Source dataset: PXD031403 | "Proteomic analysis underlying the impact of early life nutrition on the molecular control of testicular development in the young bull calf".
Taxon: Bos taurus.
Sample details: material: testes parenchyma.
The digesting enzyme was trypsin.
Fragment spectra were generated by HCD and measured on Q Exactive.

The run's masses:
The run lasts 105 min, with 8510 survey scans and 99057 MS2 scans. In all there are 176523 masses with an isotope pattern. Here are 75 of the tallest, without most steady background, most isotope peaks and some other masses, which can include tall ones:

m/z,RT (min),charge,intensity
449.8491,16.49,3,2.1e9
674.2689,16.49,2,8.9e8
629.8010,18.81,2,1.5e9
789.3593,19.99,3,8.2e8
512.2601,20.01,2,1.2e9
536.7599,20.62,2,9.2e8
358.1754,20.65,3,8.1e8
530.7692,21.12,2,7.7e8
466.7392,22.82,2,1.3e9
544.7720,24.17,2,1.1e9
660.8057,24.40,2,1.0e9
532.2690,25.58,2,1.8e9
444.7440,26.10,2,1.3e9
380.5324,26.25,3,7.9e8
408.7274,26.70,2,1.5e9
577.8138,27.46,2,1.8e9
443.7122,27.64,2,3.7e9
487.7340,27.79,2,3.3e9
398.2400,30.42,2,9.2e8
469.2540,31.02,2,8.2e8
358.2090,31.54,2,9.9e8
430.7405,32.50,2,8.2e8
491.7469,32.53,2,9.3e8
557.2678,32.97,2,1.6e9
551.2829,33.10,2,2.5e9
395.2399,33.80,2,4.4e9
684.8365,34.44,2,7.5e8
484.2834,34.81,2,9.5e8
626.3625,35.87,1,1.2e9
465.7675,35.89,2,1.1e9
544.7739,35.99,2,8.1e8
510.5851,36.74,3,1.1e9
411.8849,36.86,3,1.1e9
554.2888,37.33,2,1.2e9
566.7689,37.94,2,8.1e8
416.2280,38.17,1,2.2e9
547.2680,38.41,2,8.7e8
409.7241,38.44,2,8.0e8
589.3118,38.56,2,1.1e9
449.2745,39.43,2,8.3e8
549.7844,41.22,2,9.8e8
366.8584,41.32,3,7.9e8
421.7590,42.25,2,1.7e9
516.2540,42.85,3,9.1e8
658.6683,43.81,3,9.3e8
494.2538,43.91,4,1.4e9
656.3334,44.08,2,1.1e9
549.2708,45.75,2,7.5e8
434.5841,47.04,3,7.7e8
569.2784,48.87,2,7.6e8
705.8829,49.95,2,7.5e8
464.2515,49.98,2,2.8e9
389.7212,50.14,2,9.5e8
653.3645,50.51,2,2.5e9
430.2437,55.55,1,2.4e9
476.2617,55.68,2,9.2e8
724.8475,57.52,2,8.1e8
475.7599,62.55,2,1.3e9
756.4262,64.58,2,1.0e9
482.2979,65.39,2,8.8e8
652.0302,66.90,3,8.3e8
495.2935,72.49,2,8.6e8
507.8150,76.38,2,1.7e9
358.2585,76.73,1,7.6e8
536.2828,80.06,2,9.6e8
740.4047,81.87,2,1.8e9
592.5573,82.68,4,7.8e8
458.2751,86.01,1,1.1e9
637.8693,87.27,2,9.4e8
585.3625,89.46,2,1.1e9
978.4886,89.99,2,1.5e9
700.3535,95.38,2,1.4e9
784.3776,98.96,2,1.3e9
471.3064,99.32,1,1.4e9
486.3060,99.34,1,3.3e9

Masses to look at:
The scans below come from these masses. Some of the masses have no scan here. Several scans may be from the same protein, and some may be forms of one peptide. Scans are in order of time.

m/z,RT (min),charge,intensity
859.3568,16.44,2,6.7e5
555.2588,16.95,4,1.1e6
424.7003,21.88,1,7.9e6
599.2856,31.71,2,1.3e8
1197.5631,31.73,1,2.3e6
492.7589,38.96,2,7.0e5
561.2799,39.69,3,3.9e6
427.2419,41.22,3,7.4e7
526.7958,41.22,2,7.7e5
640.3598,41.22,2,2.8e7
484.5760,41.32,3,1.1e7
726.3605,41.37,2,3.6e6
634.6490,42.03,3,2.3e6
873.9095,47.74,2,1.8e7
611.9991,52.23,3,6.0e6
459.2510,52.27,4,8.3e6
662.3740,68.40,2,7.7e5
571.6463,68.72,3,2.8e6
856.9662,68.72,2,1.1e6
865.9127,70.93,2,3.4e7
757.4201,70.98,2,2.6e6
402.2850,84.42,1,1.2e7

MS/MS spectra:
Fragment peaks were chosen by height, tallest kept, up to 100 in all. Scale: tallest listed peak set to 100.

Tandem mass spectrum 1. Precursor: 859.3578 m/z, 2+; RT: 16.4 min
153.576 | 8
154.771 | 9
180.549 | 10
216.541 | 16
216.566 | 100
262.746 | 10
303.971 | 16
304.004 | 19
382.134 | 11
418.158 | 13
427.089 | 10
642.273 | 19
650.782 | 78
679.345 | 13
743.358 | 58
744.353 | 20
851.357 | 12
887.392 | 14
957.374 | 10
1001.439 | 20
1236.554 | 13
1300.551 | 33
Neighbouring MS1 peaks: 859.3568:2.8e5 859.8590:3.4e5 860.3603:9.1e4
Top hit: GESGSP(ox)GENGSP(ox)GPM(ox)GPR [outside chance]; else GESGSP(ox)GENGSP(ox)GP(ox)MGPR [outside chance]; else GESGSP(ox)GENGSP(ox)GPMGP(ox)R [outside chance]
Positional isomers that this scan does not fully resolve.
Protein: Collagen alpha-1(II) chain (COL2A1, P02459), if the peptide is right
Marked peaks, taking the likeliest candidate: 418.158 -> b5; 642.273 -> y13-NH3²⁺; 650.782 -> y13²⁺; 679.345 -> y7-CH4SO; 743.358 -> y7; 887.392 -> y9; 1001.439 -> y10; 1236.554 -> y13-CH4SO; 1300.551 -> y13

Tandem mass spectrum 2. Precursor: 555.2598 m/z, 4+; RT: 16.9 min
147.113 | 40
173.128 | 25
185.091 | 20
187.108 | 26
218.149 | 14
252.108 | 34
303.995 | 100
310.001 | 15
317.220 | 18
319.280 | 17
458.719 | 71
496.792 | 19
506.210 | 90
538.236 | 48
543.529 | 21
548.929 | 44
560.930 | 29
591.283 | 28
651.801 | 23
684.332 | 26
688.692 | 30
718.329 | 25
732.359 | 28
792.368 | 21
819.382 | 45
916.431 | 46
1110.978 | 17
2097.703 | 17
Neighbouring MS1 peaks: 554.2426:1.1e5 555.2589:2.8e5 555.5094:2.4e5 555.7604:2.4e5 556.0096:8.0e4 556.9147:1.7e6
Top hit: GGHGAASPSEK(cm)GAHPSGGADDVAK [uncertain]
Protein: Cytoskeleton associated protein 4 (CKAP4, F1ME65), if the peptide is right
Marked peaks: 147.113 -> y1; 185.091 -> internal-SP; 218.149 -> y2; 252.108 -> b3; 317.220 -> y3; 458.719 -> y10²⁺; 538.236 -> b7; 560.930 -> y17³⁺; 591.283 -> y13²⁺; 651.801 -> b14²⁺; 684.332 -> y14²⁺; 732.359 -> y8; 792.368 -> y16²⁺; 819.382 -> y9; 916.431 -> y10

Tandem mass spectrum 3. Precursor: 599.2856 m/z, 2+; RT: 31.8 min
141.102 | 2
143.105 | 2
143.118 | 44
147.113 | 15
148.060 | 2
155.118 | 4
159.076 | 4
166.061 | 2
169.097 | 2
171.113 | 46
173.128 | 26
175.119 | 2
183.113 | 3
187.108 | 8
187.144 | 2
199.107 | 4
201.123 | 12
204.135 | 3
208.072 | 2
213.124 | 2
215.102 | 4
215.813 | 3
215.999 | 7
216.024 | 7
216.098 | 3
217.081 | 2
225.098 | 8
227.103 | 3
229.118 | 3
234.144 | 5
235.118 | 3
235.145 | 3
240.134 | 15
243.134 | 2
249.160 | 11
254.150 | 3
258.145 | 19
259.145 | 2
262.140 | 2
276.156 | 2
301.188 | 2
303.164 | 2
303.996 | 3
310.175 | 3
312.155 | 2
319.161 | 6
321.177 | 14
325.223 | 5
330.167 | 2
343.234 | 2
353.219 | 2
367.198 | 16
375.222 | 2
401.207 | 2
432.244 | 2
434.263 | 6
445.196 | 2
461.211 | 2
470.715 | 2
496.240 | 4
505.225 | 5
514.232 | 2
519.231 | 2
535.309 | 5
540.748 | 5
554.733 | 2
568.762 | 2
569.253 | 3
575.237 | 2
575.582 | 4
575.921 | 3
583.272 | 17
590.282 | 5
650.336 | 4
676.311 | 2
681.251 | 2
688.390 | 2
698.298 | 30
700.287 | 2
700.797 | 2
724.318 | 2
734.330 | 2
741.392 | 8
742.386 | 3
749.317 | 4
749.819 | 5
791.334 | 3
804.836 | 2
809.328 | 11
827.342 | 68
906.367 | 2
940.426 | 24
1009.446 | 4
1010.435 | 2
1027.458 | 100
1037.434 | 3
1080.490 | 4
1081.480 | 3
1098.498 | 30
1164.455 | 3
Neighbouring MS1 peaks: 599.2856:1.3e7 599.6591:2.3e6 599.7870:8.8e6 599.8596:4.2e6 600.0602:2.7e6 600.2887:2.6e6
Top hit: VASLEDSEGYK [secure]
Protein: Cytoskeleton associated protein 4 (CKAP4, F1ME65)
Marked peaks: 143.118 -> a2; 147.113 -> y1; 159.076 -> internal-AS; 171.113 -> b2; 173.128 -> internal-SL-CO; 183.113 -> internal-SL-H2O; 201.123 -> internal-SL; 217.081 -> internal-SE; 240.134 -> b3-H2O; 243.134 -> internal-LE; 258.145 -> b3; 310.175 -> y2; 312.155 -> internal-SLE-H2O; 330.167 -> internal-SLE; 353.219 -> b4-H2O; 367.198 -> y3; 445.196 -> internal-SLED; 470.715 -> y8²⁺; 496.240 -> y4; 505.225 -> y9-H2O²⁺; 514.232 -> y9²⁺; 540.748 -> y10-H2O²⁺; 583.272 -> y5; 590.282 -> prec-H2O²⁺; 698.298 -> y6; 809.328 -> y7-H2O; 827.342 -> y7; 940.426 -> y8; 1009.446 -> y9-H2O; 1010.435 -> y9-NH3; 1027.458 -> y9; 1080.490 -> y10-H2O; 1098.498 -> y10
Another precursor seems to contribute: APEPHVEEDDDELDGK (3+), giving 169.097 -> b2; 204.135 -> y2; 319.161 -> y3; 432.244 -> y4; 676.311 -> y6; 906.367 -> y8; 1164.455 -> y10

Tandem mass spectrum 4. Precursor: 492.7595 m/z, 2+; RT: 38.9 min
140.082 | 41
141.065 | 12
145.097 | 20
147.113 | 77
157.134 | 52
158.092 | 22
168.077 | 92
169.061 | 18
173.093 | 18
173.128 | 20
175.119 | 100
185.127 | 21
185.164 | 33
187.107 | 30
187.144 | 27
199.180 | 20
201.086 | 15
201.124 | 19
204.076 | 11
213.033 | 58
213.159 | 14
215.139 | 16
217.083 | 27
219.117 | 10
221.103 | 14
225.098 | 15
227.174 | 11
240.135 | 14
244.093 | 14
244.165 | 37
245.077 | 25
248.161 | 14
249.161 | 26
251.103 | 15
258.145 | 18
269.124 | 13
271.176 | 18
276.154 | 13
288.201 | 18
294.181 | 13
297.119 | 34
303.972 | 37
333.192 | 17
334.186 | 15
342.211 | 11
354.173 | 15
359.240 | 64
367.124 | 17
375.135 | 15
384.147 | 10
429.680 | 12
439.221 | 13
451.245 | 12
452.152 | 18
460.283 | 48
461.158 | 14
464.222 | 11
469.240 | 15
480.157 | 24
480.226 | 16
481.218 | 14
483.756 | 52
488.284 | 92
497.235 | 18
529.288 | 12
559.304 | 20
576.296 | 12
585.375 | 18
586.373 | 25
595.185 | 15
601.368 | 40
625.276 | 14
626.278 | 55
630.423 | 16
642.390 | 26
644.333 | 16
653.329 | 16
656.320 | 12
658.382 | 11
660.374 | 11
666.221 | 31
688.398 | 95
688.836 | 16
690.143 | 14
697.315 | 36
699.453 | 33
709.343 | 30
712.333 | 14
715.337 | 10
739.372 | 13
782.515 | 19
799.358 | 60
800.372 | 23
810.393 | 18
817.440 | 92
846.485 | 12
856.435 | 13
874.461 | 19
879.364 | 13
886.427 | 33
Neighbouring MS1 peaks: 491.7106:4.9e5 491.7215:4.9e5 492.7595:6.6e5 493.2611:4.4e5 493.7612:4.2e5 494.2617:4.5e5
Top hit: unknown

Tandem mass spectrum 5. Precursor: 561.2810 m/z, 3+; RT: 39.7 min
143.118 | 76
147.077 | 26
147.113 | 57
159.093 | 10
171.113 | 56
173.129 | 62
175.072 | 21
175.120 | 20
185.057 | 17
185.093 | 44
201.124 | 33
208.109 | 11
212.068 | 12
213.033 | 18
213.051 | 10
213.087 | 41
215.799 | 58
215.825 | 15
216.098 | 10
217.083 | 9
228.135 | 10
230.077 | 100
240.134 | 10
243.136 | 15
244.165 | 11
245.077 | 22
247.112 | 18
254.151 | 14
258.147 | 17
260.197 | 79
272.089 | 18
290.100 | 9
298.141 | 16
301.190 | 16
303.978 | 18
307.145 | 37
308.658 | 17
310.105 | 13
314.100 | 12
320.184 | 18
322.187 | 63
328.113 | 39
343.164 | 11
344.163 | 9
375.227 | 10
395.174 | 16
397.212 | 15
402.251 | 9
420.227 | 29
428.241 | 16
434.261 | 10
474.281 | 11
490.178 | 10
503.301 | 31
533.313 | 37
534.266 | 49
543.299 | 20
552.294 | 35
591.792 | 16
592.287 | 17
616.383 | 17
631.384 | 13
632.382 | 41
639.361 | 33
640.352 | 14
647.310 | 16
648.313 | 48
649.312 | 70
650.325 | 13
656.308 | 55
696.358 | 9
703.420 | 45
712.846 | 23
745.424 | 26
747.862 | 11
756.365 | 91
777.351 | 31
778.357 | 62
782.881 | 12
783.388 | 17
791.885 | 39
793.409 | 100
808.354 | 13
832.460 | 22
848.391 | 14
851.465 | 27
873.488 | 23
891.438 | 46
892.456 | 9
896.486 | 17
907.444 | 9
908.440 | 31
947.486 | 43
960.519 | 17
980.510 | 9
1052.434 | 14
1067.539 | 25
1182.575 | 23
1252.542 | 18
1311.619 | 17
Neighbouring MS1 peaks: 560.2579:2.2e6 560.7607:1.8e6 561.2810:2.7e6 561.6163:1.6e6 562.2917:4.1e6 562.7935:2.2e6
Compared with scan 3, the neutral mass is about 484.26 Da heavier. Recurring here: that scan's b2, b3 and y1. Shifted by that mass: that scan's y3 to 851.465 (y7 here), y4 to 980.510 (y8 here), y5 to 1067.539 (y9 here), y6 to 1182.575 (y10 here), y7 to 1311.619 (y11 here).
Top hit: VASLEDSEGYKQDLK [secure]
Protein: Cytoskeleton associated protein 4 (CKAP4, F1ME65)
Marked peaks: 143.118 -> a2; 147.113 -> y1; 171.113 -> b2; 240.134 -> b3-H2O; 243.136 -> y4-H2O²⁺; 258.147 -> b3; 260.197 -> y2; 375.227 -> y3; 534.266 -> y9²⁺; 591.792 -> y10²⁺; 631.384 -> y5; 647.310 -> y11-H2O²⁺; 656.308 -> y11²⁺; 712.846 -> y12²⁺; 747.862 -> y13-NH3²⁺; 756.365 -> y13²⁺; 782.881 -> y14-H2O²⁺; 783.388 -> y14-H2O²⁺ iso1; 791.885 -> y14²⁺; 851.465 -> y7; 980.510 -> y8; 1067.539 -> y9; 1182.575 -> y10; 1311.619 -> y11
Another precursor seems to contribute: SSDEAVILC(cam)K (2+), giving 175.072 -> b2; 290.100 -> b3; 307.145 -> y2; 420.227 -> y3; 490.178 -> b5; 533.313 -> y4; 632.382 -> y5; 703.420 -> y6; 832.460 -> y7; 947.486 -> y8

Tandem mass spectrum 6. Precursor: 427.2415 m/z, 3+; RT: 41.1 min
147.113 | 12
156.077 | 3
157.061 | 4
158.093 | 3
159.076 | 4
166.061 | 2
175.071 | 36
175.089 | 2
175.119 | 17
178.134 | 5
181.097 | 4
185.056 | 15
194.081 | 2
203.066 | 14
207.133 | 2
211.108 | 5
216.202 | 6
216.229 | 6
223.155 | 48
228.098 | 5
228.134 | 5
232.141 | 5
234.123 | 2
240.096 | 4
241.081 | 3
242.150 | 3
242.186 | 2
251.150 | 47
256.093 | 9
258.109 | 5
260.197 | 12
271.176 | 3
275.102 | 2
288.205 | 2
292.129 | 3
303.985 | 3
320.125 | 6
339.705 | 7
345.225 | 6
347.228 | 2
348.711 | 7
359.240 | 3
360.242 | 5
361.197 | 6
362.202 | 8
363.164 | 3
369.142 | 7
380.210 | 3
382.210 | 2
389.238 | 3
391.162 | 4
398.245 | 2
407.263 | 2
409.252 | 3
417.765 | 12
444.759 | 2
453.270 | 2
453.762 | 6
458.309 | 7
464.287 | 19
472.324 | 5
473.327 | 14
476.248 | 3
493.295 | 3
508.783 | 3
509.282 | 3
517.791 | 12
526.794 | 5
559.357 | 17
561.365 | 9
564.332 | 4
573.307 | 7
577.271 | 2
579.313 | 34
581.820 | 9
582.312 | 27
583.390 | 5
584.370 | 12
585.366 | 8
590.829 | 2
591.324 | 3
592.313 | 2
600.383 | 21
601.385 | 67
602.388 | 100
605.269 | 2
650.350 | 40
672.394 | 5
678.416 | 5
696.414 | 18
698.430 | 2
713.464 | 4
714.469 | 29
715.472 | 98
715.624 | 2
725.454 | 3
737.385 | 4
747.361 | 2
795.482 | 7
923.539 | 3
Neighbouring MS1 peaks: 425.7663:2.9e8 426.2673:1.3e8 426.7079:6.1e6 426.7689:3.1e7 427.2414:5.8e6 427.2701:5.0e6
Top hit: VQEQVHTLLGR [secure]
Protein: Cytoskeleton associated protein 4 (CKAP4, F1ME65)
Marked peaks: 158.093 -> y1-NH3; 175.119 -> y1; 211.108 -> b2-NH3; 228.134 -> b2; 232.141 -> y2; 271.176 -> y5-H2O²⁺; 339.705 -> y6-H2O²⁺; 345.225 -> y3; 348.711 -> y6²⁺; 389.238 -> y7-H2O²⁺; 398.245 -> y7²⁺; 453.270 -> y8-H2O²⁺; 453.762 -> y8-NH3²⁺; 458.309 -> y4; 517.791 -> y9-H2O²⁺; 526.794 -> y9²⁺; 559.357 -> y5; 581.820 -> y10-H2O²⁺; 582.312 -> y10-NH3²⁺; 590.829 -> y10²⁺; 696.414 -> y6; 795.482 -> y7; 923.539 -> y8
Another precursor seems to contribute: DSADGFLK (2+), giving 147.113 -> y1; 203.066 -> b2; 260.197 -> y2; 407.263 -> y3; 464.287 -> y4; 579.313 -> y5; 650.350 -> y6; 737.385 -> y7

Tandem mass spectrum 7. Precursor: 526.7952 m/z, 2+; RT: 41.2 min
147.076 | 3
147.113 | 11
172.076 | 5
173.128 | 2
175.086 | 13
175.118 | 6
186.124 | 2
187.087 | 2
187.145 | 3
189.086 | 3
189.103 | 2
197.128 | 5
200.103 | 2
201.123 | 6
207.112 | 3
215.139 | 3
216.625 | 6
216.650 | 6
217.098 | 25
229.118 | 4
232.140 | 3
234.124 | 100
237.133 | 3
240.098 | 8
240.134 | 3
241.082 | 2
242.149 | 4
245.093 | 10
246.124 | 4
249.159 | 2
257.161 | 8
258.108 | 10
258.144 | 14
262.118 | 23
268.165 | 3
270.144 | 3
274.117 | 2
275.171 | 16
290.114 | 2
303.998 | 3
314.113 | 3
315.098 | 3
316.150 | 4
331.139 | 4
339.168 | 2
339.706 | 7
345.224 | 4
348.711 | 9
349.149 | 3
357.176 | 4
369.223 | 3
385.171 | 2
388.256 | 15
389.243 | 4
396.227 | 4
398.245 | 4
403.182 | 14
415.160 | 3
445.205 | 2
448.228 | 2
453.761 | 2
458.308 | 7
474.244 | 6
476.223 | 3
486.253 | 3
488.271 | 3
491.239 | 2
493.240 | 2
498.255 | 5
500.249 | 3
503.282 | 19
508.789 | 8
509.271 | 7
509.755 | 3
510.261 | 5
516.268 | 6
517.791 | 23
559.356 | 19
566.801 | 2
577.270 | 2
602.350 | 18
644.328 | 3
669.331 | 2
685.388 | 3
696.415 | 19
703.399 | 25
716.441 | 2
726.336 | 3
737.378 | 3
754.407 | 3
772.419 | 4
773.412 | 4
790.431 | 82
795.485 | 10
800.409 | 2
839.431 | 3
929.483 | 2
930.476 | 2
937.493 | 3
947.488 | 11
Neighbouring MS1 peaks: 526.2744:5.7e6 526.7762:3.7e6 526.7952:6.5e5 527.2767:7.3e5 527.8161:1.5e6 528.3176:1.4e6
Against scan 6, this peptide measures about 227.13 Da lighter. The two peak together, so the shorter may have broken off the longer in the ion source. The peaks in common include scan 6's y2, y3, y4, y5, y6, y6²⁺, y7 and y7²⁺.
Top hit: EQVHTLLGR [secure]
Protein: Cytoskeleton associated protein 4 (CKAP4, F1ME65)
Marked peaks: 175.118 -> y1; 232.140 -> y2; 240.098 -> b2-H2O; 241.082 -> b2-NH3; 258.108 -> b2; 339.168 -> b3-H2O; 339.706 -> y6-H2O²⁺; 345.224 -> y3; 348.711 -> y6²⁺; 357.176 -> b3; 389.243 -> y7-H2O²⁺; 398.245 -> y7²⁺; 453.761 -> y8-NH3²⁺; 458.308 -> y4; 476.223 -> b4-H2O; 517.791 -> prec-H2O²⁺; 559.356 -> y5; 577.270 -> b5-H2O; 696.415 -> y6; 795.485 -> y7

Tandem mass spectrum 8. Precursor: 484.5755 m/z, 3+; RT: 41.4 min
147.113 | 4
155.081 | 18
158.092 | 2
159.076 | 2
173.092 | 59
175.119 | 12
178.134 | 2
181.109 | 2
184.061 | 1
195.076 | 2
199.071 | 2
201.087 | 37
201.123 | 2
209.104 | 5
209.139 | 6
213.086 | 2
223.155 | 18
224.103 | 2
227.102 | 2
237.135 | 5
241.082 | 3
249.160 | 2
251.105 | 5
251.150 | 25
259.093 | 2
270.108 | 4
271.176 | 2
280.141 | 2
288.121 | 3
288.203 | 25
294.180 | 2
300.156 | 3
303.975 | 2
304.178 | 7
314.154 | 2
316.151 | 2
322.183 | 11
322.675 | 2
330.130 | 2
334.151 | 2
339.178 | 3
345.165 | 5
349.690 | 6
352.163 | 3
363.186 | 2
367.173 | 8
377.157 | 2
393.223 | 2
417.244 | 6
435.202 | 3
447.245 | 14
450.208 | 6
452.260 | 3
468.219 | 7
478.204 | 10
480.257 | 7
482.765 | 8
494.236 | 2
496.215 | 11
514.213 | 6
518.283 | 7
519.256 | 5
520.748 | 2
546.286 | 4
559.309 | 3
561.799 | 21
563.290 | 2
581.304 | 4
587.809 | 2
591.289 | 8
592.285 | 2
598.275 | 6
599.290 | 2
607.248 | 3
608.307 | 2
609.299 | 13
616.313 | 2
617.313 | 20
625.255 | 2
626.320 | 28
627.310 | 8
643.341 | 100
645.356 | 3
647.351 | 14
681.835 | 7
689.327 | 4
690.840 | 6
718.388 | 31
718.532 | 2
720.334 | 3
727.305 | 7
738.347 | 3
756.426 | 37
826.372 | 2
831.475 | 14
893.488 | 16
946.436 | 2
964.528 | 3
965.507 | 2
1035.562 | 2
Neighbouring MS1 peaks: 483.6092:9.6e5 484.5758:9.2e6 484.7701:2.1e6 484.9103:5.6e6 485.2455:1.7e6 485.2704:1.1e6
Top hit: AEESAAHLPEEIR [secure]
Protein: Cytoskeleton associated protein 4 (CKAP4, F1ME65)
Marked peaks: 158.092 -> y1-NH3; 159.076 -> internal-SA; 173.092 -> a2; 175.119 -> y1; 181.109 -> internal-AH-CO; 201.087 -> b2; 209.104 -> internal-AH; 223.155 -> internal-HL-CO; 227.102 -> internal-PE; 241.082 -> internal-EE-H2O; 251.150 -> internal-HL; 259.093 -> internal-EE; 270.108 -> internal-ESA-H2O; 271.176 -> y2-NH3; 280.141 -> internal-AAH; 288.121 -> internal-ESA; 288.203 -> y2; 330.130 -> b3; 367.173 -> internal-SAAH; 393.223 -> internal-AAHL; 417.244 -> y3; 447.245 -> y7²⁺; 482.765 -> y8²⁺; 518.283 -> y9²⁺; 546.286 -> y4; 561.799 -> y10²⁺; 617.313 -> y11-H2O²⁺; 626.320 -> y11²⁺; 643.341 -> y5; 681.835 -> y12-H2O²⁺; 690.840 -> y12²⁺; 756.426 -> y6; 893.488 -> y7; 964.528 -> y8; 1035.562 -> y9

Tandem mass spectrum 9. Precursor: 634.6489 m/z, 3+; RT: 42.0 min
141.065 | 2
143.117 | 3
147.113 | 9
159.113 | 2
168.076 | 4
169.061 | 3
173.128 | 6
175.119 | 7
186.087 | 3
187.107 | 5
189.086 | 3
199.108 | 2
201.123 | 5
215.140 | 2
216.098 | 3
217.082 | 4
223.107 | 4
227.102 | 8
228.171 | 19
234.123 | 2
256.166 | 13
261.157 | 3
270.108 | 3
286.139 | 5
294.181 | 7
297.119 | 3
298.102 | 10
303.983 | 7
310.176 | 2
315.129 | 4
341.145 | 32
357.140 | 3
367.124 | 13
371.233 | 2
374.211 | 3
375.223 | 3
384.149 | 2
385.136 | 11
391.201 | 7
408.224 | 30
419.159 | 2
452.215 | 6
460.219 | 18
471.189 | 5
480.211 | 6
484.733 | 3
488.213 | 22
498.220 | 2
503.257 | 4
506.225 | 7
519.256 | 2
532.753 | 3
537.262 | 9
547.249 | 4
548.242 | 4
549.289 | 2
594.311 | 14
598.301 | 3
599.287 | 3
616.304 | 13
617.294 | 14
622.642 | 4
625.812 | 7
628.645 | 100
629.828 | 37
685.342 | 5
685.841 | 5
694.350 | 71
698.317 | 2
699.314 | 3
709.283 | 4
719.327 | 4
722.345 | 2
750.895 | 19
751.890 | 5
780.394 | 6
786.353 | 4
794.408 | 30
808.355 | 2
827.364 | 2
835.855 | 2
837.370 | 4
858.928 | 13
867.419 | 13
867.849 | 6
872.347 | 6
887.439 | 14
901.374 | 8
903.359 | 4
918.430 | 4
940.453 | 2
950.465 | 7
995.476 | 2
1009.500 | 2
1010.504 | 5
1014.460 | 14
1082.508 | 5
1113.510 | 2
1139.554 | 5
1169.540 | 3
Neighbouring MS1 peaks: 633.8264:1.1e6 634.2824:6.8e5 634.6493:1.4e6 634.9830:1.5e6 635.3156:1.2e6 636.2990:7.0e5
Top hit: QGESLEALRAQSEEQAR [secure]
Protein: Cytoskeleton associated protein 4 (CKAP4, F1ME65)
Marked peaks: 168.076 -> b2-H2O; 169.061 -> b2-NH3; 173.128 -> internal-SL-CO; 175.119 -> y1; 186.087 -> b2; 189.086 -> internal-ES-CO; 201.123 -> internal-SL; 216.098 -> internal-QS; 217.082 -> internal-ES; 297.119 -> b3-H2O; 298.102 -> b3-NH3; 315.129 -> b3; 374.211 -> y3; 384.149 -> b4-H2O; 385.136 -> b4-NH3; 498.220 -> b5-NH3; 503.257 -> y4; 594.311 -> y10²⁺; 628.645 -> prec-H2O³⁺; 629.828 -> y11²⁺; 685.342 -> y12-H2O²⁺; 685.841 -> y12-NH3²⁺; 694.350 -> y12²⁺; 719.327 -> y6; 750.895 -> y13²⁺; 794.408 -> y14²⁺; 858.928 -> y15²⁺; 887.439 -> y16²⁺; 918.430 -> y8
Another precursor seems to contribute: VSSQSFSEIER (2+), giving 187.107 -> b2; 867.419 -> y7; 995.476 -> y8; 1082.508 -> y9; 1169.540 -> y10

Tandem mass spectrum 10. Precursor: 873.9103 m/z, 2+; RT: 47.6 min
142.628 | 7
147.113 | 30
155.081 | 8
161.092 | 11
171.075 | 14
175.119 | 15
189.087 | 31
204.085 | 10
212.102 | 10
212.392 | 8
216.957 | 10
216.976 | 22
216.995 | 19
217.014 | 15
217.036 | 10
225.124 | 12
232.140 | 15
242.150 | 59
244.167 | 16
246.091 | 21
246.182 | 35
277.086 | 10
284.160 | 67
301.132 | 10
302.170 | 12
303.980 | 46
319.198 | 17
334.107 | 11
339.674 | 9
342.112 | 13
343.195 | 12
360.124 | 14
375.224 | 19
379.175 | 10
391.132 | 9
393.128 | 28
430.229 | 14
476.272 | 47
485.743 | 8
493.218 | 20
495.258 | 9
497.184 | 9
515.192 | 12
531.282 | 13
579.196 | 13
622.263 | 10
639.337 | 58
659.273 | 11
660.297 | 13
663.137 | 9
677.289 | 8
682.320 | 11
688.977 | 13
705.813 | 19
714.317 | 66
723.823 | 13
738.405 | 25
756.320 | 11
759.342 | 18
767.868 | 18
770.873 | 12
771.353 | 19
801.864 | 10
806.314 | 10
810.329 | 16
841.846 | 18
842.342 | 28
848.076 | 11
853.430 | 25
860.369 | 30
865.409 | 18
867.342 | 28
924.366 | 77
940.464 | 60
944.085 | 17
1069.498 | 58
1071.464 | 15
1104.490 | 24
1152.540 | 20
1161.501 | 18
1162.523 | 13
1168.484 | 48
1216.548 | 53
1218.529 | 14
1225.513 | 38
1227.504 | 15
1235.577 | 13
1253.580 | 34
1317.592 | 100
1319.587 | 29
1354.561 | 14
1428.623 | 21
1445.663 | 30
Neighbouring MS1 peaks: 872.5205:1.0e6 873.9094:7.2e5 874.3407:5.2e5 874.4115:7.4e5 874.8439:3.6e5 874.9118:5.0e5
Top hit: STIQTM(ox)ESDVYTEVK [secure]
Protein: Cytoskeleton associated protein 4 (CKAP4, F1ME65)
Marked peaks: 147.113 -> y1; 161.092 -> a2; 171.075 -> b2-H2O; 189.087 -> b2; 242.150 -> internal-IQ; 246.182 -> y2; 277.086 -> internal-M(ox)E; 284.160 -> b3-H2O; 302.170 -> b3; 343.195 -> internal-TIQ; 375.224 -> y3; 430.229 -> b4; 476.272 -> y4; 531.282 -> b5; 639.337 -> y5; 660.297 -> b6-H2O; 714.317 -> y12-H2O²⁺; 738.405 -> y6; 770.873 -> y13-H2O²⁺; 771.353 -> y13-NH3²⁺; 853.430 -> y7; 940.464 -> y8; 1069.498 -> y9; 1152.540 -> y10-CH4SO; 1216.548 -> y10; 1317.592 -> y11; 1428.623 -> y12-NH3; 1445.663 -> y12
Another precursor seems to contribute: MGGM(ox)EGPFGGGMENM(ox)GR (2+), giving 175.119 -> y1; 232.140 -> y2; 246.091 -> b3; 379.175 -> y3; 393.128 -> b4; 493.218 -> y4; 579.196 -> b6; 622.263 -> y5; 810.329 -> y7; 867.342 -> y8; 924.366 -> y9; 1168.484 -> y11; 1225.513 -> y12; 1354.561 -> y13

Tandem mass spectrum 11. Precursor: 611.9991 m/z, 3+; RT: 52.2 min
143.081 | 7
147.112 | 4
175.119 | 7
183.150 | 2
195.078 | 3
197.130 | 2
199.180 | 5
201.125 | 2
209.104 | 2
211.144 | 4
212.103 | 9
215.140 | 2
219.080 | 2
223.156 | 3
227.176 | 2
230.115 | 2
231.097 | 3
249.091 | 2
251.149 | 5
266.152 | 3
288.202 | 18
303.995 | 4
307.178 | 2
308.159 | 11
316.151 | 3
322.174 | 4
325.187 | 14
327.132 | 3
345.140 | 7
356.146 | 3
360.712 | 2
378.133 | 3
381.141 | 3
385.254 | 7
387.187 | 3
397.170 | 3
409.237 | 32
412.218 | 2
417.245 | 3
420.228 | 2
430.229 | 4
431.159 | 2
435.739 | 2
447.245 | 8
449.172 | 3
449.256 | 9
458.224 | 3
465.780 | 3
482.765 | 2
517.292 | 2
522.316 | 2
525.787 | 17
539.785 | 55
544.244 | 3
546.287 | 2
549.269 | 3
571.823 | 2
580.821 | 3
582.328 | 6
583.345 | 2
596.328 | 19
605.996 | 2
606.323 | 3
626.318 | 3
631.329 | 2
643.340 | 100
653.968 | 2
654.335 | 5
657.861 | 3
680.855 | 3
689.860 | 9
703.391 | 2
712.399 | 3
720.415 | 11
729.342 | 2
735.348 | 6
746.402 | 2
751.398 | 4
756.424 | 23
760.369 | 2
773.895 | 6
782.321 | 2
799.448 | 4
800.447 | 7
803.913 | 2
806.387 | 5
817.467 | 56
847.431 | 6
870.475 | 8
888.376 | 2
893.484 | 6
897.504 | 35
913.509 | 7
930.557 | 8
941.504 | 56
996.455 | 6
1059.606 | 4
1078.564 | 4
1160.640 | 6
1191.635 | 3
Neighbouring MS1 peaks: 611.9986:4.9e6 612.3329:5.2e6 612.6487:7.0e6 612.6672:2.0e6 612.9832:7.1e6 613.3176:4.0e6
Relative to scan 8, this peptide measures about 382.27 Da heavier. The peaks in common include scan 8's y3, y4, y5, y6, y7, y7²⁺, y8²⁺ and y11²⁺. Shifted by that mass: scan 8's b3 to 712.399 (b6 here).
Top hit: ILRAEESAAHLPEEIR [secure]
Protein: Cytoskeleton associated protein 4 (CKAP4, F1ME65)
Marked peaks: 175.119 -> y1; 183.150 -> internal-LP-CO; 199.180 -> a2; 209.104 -> internal-AH; 211.144 -> internal-LP; 223.156 -> internal-HL-CO; 227.176 -> b2; 251.149 -> internal-HL; 288.202 -> y2; 322.174 -> y5²⁺; 356.146 -> internal-PEE; 417.245 -> y3; 435.739 -> b8²⁺; 447.245 -> y7²⁺; 482.765 -> y8²⁺; 539.785 -> b10²⁺; 546.287 -> y4; 596.328 -> b11²⁺; 605.996 -> prec-H2O³⁺; 606.323 -> prec-NH3³⁺; 626.318 -> y11²⁺; 643.340 -> y5; 712.399 -> b6; 756.424 -> y6; 773.895 -> b14²⁺; 870.475 -> b8; 893.484 -> y7; 913.509 -> a9; 941.504 -> b9; 1078.564 -> b10
Another precursor seems to contribute: AASDIAM(ox)TELPPTHPIR (3+), giving 143.081 -> b2; 230.115 -> b3; 345.140 -> b4; 385.254 -> y3; 458.224 -> b5; 522.316 -> y4; 720.415 -> y6; 817.467 -> y7; 930.557 -> y8; 1160.640 -> y10

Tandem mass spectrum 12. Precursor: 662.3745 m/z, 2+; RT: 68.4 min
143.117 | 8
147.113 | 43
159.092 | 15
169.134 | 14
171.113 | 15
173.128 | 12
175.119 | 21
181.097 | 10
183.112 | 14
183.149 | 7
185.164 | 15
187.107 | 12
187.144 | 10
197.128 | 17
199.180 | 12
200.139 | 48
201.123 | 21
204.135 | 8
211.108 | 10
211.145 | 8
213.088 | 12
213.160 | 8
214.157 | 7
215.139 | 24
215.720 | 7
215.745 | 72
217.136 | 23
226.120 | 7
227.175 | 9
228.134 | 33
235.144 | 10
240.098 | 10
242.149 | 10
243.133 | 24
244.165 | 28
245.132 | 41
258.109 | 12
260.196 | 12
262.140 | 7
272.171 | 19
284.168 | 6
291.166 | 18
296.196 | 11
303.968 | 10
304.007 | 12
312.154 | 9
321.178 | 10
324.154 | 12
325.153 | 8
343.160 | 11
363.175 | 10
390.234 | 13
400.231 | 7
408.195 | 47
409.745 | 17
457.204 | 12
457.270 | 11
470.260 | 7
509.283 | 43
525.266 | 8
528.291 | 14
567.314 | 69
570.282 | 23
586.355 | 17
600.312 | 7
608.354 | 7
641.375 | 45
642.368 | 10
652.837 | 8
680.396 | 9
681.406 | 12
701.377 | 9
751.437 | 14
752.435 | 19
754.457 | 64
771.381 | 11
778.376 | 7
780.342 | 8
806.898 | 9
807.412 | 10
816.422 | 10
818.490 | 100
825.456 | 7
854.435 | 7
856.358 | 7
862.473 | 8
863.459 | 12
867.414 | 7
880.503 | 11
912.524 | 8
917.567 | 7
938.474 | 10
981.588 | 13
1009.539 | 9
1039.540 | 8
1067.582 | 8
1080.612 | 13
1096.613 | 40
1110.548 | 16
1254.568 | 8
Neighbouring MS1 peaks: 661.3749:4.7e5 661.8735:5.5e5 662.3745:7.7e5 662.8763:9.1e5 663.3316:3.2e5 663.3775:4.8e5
Top hit: NLDNIILQQPR [secure]
Protein: Exocyst complex component (EXOC6B, A0AAA9ST33)
Marked peaks: 175.119 -> y1; 200.139 -> a2; 211.108 -> b2-NH3; 228.134 -> b2; 272.171 -> y2; 325.153 -> b3-H2O; 343.160 -> b3; 400.231 -> y3; 457.204 -> b4; 528.291 -> y4; 570.282 -> b5; 641.375 -> y5; 754.457 -> y6; 981.588 -> y8; 1096.613 -> y9
Another precursor seems to contribute: LSLEQALPPEPK (2+), giving 147.113 -> y1; 201.123 -> b2; 244.165 -> y2; 470.260 -> y4; 567.314 -> y5; 680.396 -> y6; 751.437 -> y7

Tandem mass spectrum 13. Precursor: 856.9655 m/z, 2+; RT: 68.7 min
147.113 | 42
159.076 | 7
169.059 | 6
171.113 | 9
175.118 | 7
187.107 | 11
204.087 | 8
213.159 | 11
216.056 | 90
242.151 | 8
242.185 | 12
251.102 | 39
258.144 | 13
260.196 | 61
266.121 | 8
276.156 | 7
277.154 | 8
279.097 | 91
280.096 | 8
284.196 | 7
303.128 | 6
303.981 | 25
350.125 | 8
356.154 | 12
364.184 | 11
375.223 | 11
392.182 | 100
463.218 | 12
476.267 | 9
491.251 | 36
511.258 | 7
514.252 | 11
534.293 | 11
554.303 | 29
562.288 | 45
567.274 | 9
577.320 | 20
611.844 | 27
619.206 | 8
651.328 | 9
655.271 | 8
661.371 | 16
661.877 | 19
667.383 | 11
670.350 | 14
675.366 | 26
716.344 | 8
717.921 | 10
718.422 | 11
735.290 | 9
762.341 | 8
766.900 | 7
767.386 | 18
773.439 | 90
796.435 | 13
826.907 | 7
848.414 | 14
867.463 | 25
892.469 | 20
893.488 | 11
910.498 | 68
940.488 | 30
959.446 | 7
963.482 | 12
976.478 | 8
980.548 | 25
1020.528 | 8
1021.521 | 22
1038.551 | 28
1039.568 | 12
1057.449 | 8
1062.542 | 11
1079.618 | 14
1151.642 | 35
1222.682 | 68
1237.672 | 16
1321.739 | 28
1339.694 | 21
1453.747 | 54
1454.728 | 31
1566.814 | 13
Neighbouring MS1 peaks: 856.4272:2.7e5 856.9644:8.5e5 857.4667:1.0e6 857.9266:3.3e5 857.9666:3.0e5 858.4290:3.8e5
Top hit: DYIVALQHPVTTDIK [secure]
Protein: Bifunctional UDP-N-acetylglucosamine 2-epimerase/N-acetylmannosamine kinase (GNE, A0AAA9TV55)
Marked peaks: 147.113 -> y1; 171.113 -> internal-VA; 213.159 -> internal-IV; 242.151 -> internal-LQ; 242.185 -> y2-H2O; 251.102 -> a2; 260.196 -> y2; 277.154 -> internal-YI; 279.097 -> b2; 284.196 -> internal-IVA; 364.184 -> a3; 375.223 -> y3; 392.182 -> b3; 476.267 -> y4; 491.251 -> b4; 514.252 -> internal-PVTTD; 534.293 -> a5; 562.288 -> b5; 577.320 -> y5; 611.844 -> y11²⁺; 661.371 -> y12²⁺; 661.877 -> y12²⁺ iso1; 675.366 -> b6; 717.921 -> y13²⁺; 718.422 -> y13²⁺ iso1; 773.439 -> y7; 893.488 -> y8-NH3; 910.498 -> y8; 940.488 -> b8; 1020.528 -> b9-NH3; 1021.521 -> y9-NH3; 1038.551 -> y9; 1151.642 -> y10; 1222.682 -> y11; 1237.672 -> b11; 1321.739 -> y12; 1453.747 -> b13; 1566.814 -> b14

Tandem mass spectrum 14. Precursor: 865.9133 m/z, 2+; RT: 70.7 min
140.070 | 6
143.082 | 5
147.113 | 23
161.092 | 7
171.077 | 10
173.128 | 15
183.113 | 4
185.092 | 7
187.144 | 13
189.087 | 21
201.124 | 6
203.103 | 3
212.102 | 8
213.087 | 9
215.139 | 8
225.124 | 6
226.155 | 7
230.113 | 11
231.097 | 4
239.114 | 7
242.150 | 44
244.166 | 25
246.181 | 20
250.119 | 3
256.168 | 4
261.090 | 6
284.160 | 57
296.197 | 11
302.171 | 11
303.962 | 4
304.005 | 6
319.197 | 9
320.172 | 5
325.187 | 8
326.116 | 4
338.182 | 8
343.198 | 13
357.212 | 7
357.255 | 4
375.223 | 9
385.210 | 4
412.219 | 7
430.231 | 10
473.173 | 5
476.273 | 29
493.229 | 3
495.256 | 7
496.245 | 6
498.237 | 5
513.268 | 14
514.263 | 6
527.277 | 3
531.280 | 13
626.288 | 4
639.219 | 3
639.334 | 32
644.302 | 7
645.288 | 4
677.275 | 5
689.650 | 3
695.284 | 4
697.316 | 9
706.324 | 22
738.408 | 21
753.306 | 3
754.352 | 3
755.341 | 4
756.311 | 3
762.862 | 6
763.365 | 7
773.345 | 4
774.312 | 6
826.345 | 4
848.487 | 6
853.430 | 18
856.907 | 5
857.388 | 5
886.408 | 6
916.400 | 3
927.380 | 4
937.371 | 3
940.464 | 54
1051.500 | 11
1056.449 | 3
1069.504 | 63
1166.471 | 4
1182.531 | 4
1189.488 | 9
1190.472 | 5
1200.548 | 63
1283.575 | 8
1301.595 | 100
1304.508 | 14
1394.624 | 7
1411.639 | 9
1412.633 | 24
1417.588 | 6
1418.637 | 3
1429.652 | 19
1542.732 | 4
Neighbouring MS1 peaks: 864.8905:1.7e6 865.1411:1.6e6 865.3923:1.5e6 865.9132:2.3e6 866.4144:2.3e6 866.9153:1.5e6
Compared with scan 10, the neutral mass is about 15.99 Da lighter. Recurring here: that scan's y2, y3, y4, y5, y6, y7, y8 and y9. Shifted by that mass: that scan's y10 to 1200.548, y11 to 1301.595, y12 to 1429.652.
Top hit: STIQTMESDVYTEVK [secure]
Protein: Cytoskeleton associated protein 4 (CKAP4, F1ME65)
Marked peaks: 147.113 -> y1; 161.092 -> a2; 171.077 -> b2-H2O; 187.144 -> internal-TI-CO; 189.087 -> b2; 203.103 -> internal-TE-CO; 212.102 -> internal-QT-H2O; 213.087 -> internal-TE-H2O; 215.139 -> internal-TI; 230.113 -> internal-QT; 231.097 -> internal-TE; 242.150 -> internal-IQ; 246.181 -> y2; 261.090 -> internal-ME; 284.160 -> b3-H2O; 302.171 -> b3; 325.187 -> internal-TIQ-H2O; 343.198 -> internal-TIQ; 357.212 -> y3-H2O; 375.223 -> y3; 412.219 -> b4-H2O; 430.231 -> b4; 476.273 -> y4; 493.229 -> internal-VYTE; 513.268 -> b5-H2O; 531.280 -> b5; 639.334 -> y5; 644.302 -> b6-H2O; 645.288 -> b6-NH3; 706.324 -> y12-H2O²⁺; 738.408 -> y6; 762.862 -> y13-H2O²⁺; 763.365 -> y13-NH3²⁺; 773.345 -> b7-H2O; 853.430 -> y7; 856.907 -> prec-H2O²⁺; 940.464 -> y8; 1051.500 -> y9-H2O; 1069.504 -> y9; 1182.531 -> y10-H2O; 1200.548 -> y10; 1283.575 -> y11-H2O; 1301.595 -> y11; 1411.639 -> y12-H2O; 1412.633 -> y12-NH3; 1429.652 -> y12; 1542.732 -> y13

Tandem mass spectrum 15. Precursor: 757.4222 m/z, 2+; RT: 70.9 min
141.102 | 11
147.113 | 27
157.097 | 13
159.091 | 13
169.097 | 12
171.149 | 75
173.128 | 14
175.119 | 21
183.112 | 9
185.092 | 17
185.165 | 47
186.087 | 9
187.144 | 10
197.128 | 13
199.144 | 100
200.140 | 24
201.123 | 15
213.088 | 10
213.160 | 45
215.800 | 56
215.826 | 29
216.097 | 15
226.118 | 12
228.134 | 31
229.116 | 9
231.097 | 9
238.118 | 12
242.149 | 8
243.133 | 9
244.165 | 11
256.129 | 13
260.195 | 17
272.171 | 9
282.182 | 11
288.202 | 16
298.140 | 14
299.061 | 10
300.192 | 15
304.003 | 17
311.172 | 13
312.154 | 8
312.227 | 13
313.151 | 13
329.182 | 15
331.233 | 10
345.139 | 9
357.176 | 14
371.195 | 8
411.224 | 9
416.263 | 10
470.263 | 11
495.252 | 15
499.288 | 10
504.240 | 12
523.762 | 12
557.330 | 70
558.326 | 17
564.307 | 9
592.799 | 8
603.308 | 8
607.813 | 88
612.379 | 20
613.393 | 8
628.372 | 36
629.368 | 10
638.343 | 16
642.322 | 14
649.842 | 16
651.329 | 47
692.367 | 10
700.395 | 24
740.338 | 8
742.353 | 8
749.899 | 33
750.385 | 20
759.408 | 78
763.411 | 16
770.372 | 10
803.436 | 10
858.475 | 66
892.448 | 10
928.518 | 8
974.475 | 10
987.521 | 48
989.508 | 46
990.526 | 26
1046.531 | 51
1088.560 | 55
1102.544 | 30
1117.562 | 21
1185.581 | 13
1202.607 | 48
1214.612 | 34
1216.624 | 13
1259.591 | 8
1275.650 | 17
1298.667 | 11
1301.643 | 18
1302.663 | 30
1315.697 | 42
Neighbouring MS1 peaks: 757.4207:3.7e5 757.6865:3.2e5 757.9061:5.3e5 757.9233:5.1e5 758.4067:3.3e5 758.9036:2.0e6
Top hit: VVLNTEVMAPEAIK [secure]
Protein: Cholesterol side-chain cleavage enzyme, mitochondrial (CYP11A1, P00189)
Marked peaks: 147.113 -> y1; 171.149 -> a2; 199.144 -> b2; 260.195 -> y2; 298.140 -> internal-APE; 311.172 -> internal-LNT-H2O; 312.227 -> b3; 329.182 -> internal-LNT; 331.233 -> y3; 345.139 -> internal-NTE; 411.224 -> internal-PEAI; 557.330 -> y5; 592.799 -> y11-H2O²⁺; 628.372 -> y6; 638.343 -> b6-H2O; 649.842 -> y12-NH3²⁺; 759.408 -> y7; 858.475 -> y8; 987.521 -> y9; 1088.560 -> y10; 1185.581 -> y11-NH3; 1202.607 -> y11; 1298.667 -> y12-NH3; 1315.697 -> y12
Another precursor seems to contribute: VLSPAGPEAQFELR (2+), giving 175.119 -> y1; 213.160 -> b2; 288.202 -> y2; 300.192 -> b3; 692.367 -> y5; 763.411 -> y6; 892.448 -> y7; 989.508 -> y8; 1046.531 -> y9; 1117.562 -> y10; 1214.612 -> y11; 1301.643 -> y12

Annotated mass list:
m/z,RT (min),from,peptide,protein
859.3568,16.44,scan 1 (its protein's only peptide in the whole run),GESGSP(ox)GENGSP(ox)GPM(ox)GPR (only a guess),"COL2A1, if the peptide is right (rests on one peptide)"
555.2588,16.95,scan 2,GGHGAASPSEK(cm)GAHPSGGADDVAK (only a guess),"CKAP4, if the peptide is right"
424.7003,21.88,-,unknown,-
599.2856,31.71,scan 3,VASLEDSEGYK,CKAP4
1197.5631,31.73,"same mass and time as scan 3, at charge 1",VASLEDSEGYK,CKAP4
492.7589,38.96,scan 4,unknown,-
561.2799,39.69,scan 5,VASLEDSEGYKQDLK,CKAP4
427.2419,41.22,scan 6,VQEQVHTLLGR,CKAP4
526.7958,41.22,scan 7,EQVHTLLGR,CKAP4
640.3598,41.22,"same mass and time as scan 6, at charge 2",VQEQVHTLLGR,CKAP4
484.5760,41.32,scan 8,AEESAAHLPEEIR,CKAP4
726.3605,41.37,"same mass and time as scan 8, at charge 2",AEESAAHLPEEIR,CKAP4
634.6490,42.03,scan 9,QGESLEALRAQSEEQAR,CKAP4
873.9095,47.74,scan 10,STIQTM(ox)ESDVYTEVK,CKAP4
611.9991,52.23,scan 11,ILRAEESAAHLPEEIR,CKAP4
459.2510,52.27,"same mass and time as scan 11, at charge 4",ILRAEESAAHLPEEIR,CKAP4
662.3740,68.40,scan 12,NLDNIILQQPR,EXOC6B
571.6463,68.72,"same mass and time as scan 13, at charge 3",DYIVALQHPVTTDIK,GNE
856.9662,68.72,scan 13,DYIVALQHPVTTDIK,GNE
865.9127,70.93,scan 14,STIQTMESDVYTEVK,CKAP4
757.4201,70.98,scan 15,VVLNTEVMAPEAIK,CYP11A1
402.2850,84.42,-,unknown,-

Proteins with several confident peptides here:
- Scans 3, 5, 6, 7, 8, 9, 10, 11 and 14: 8 peptides of Cytoskeleton associated protein 4 (CKAP4, F1ME65). These scans cover residues 263-277, 302-316, 346-361, 420-436 and 496-506 of its 589 residues. Scan 2 may belong here too.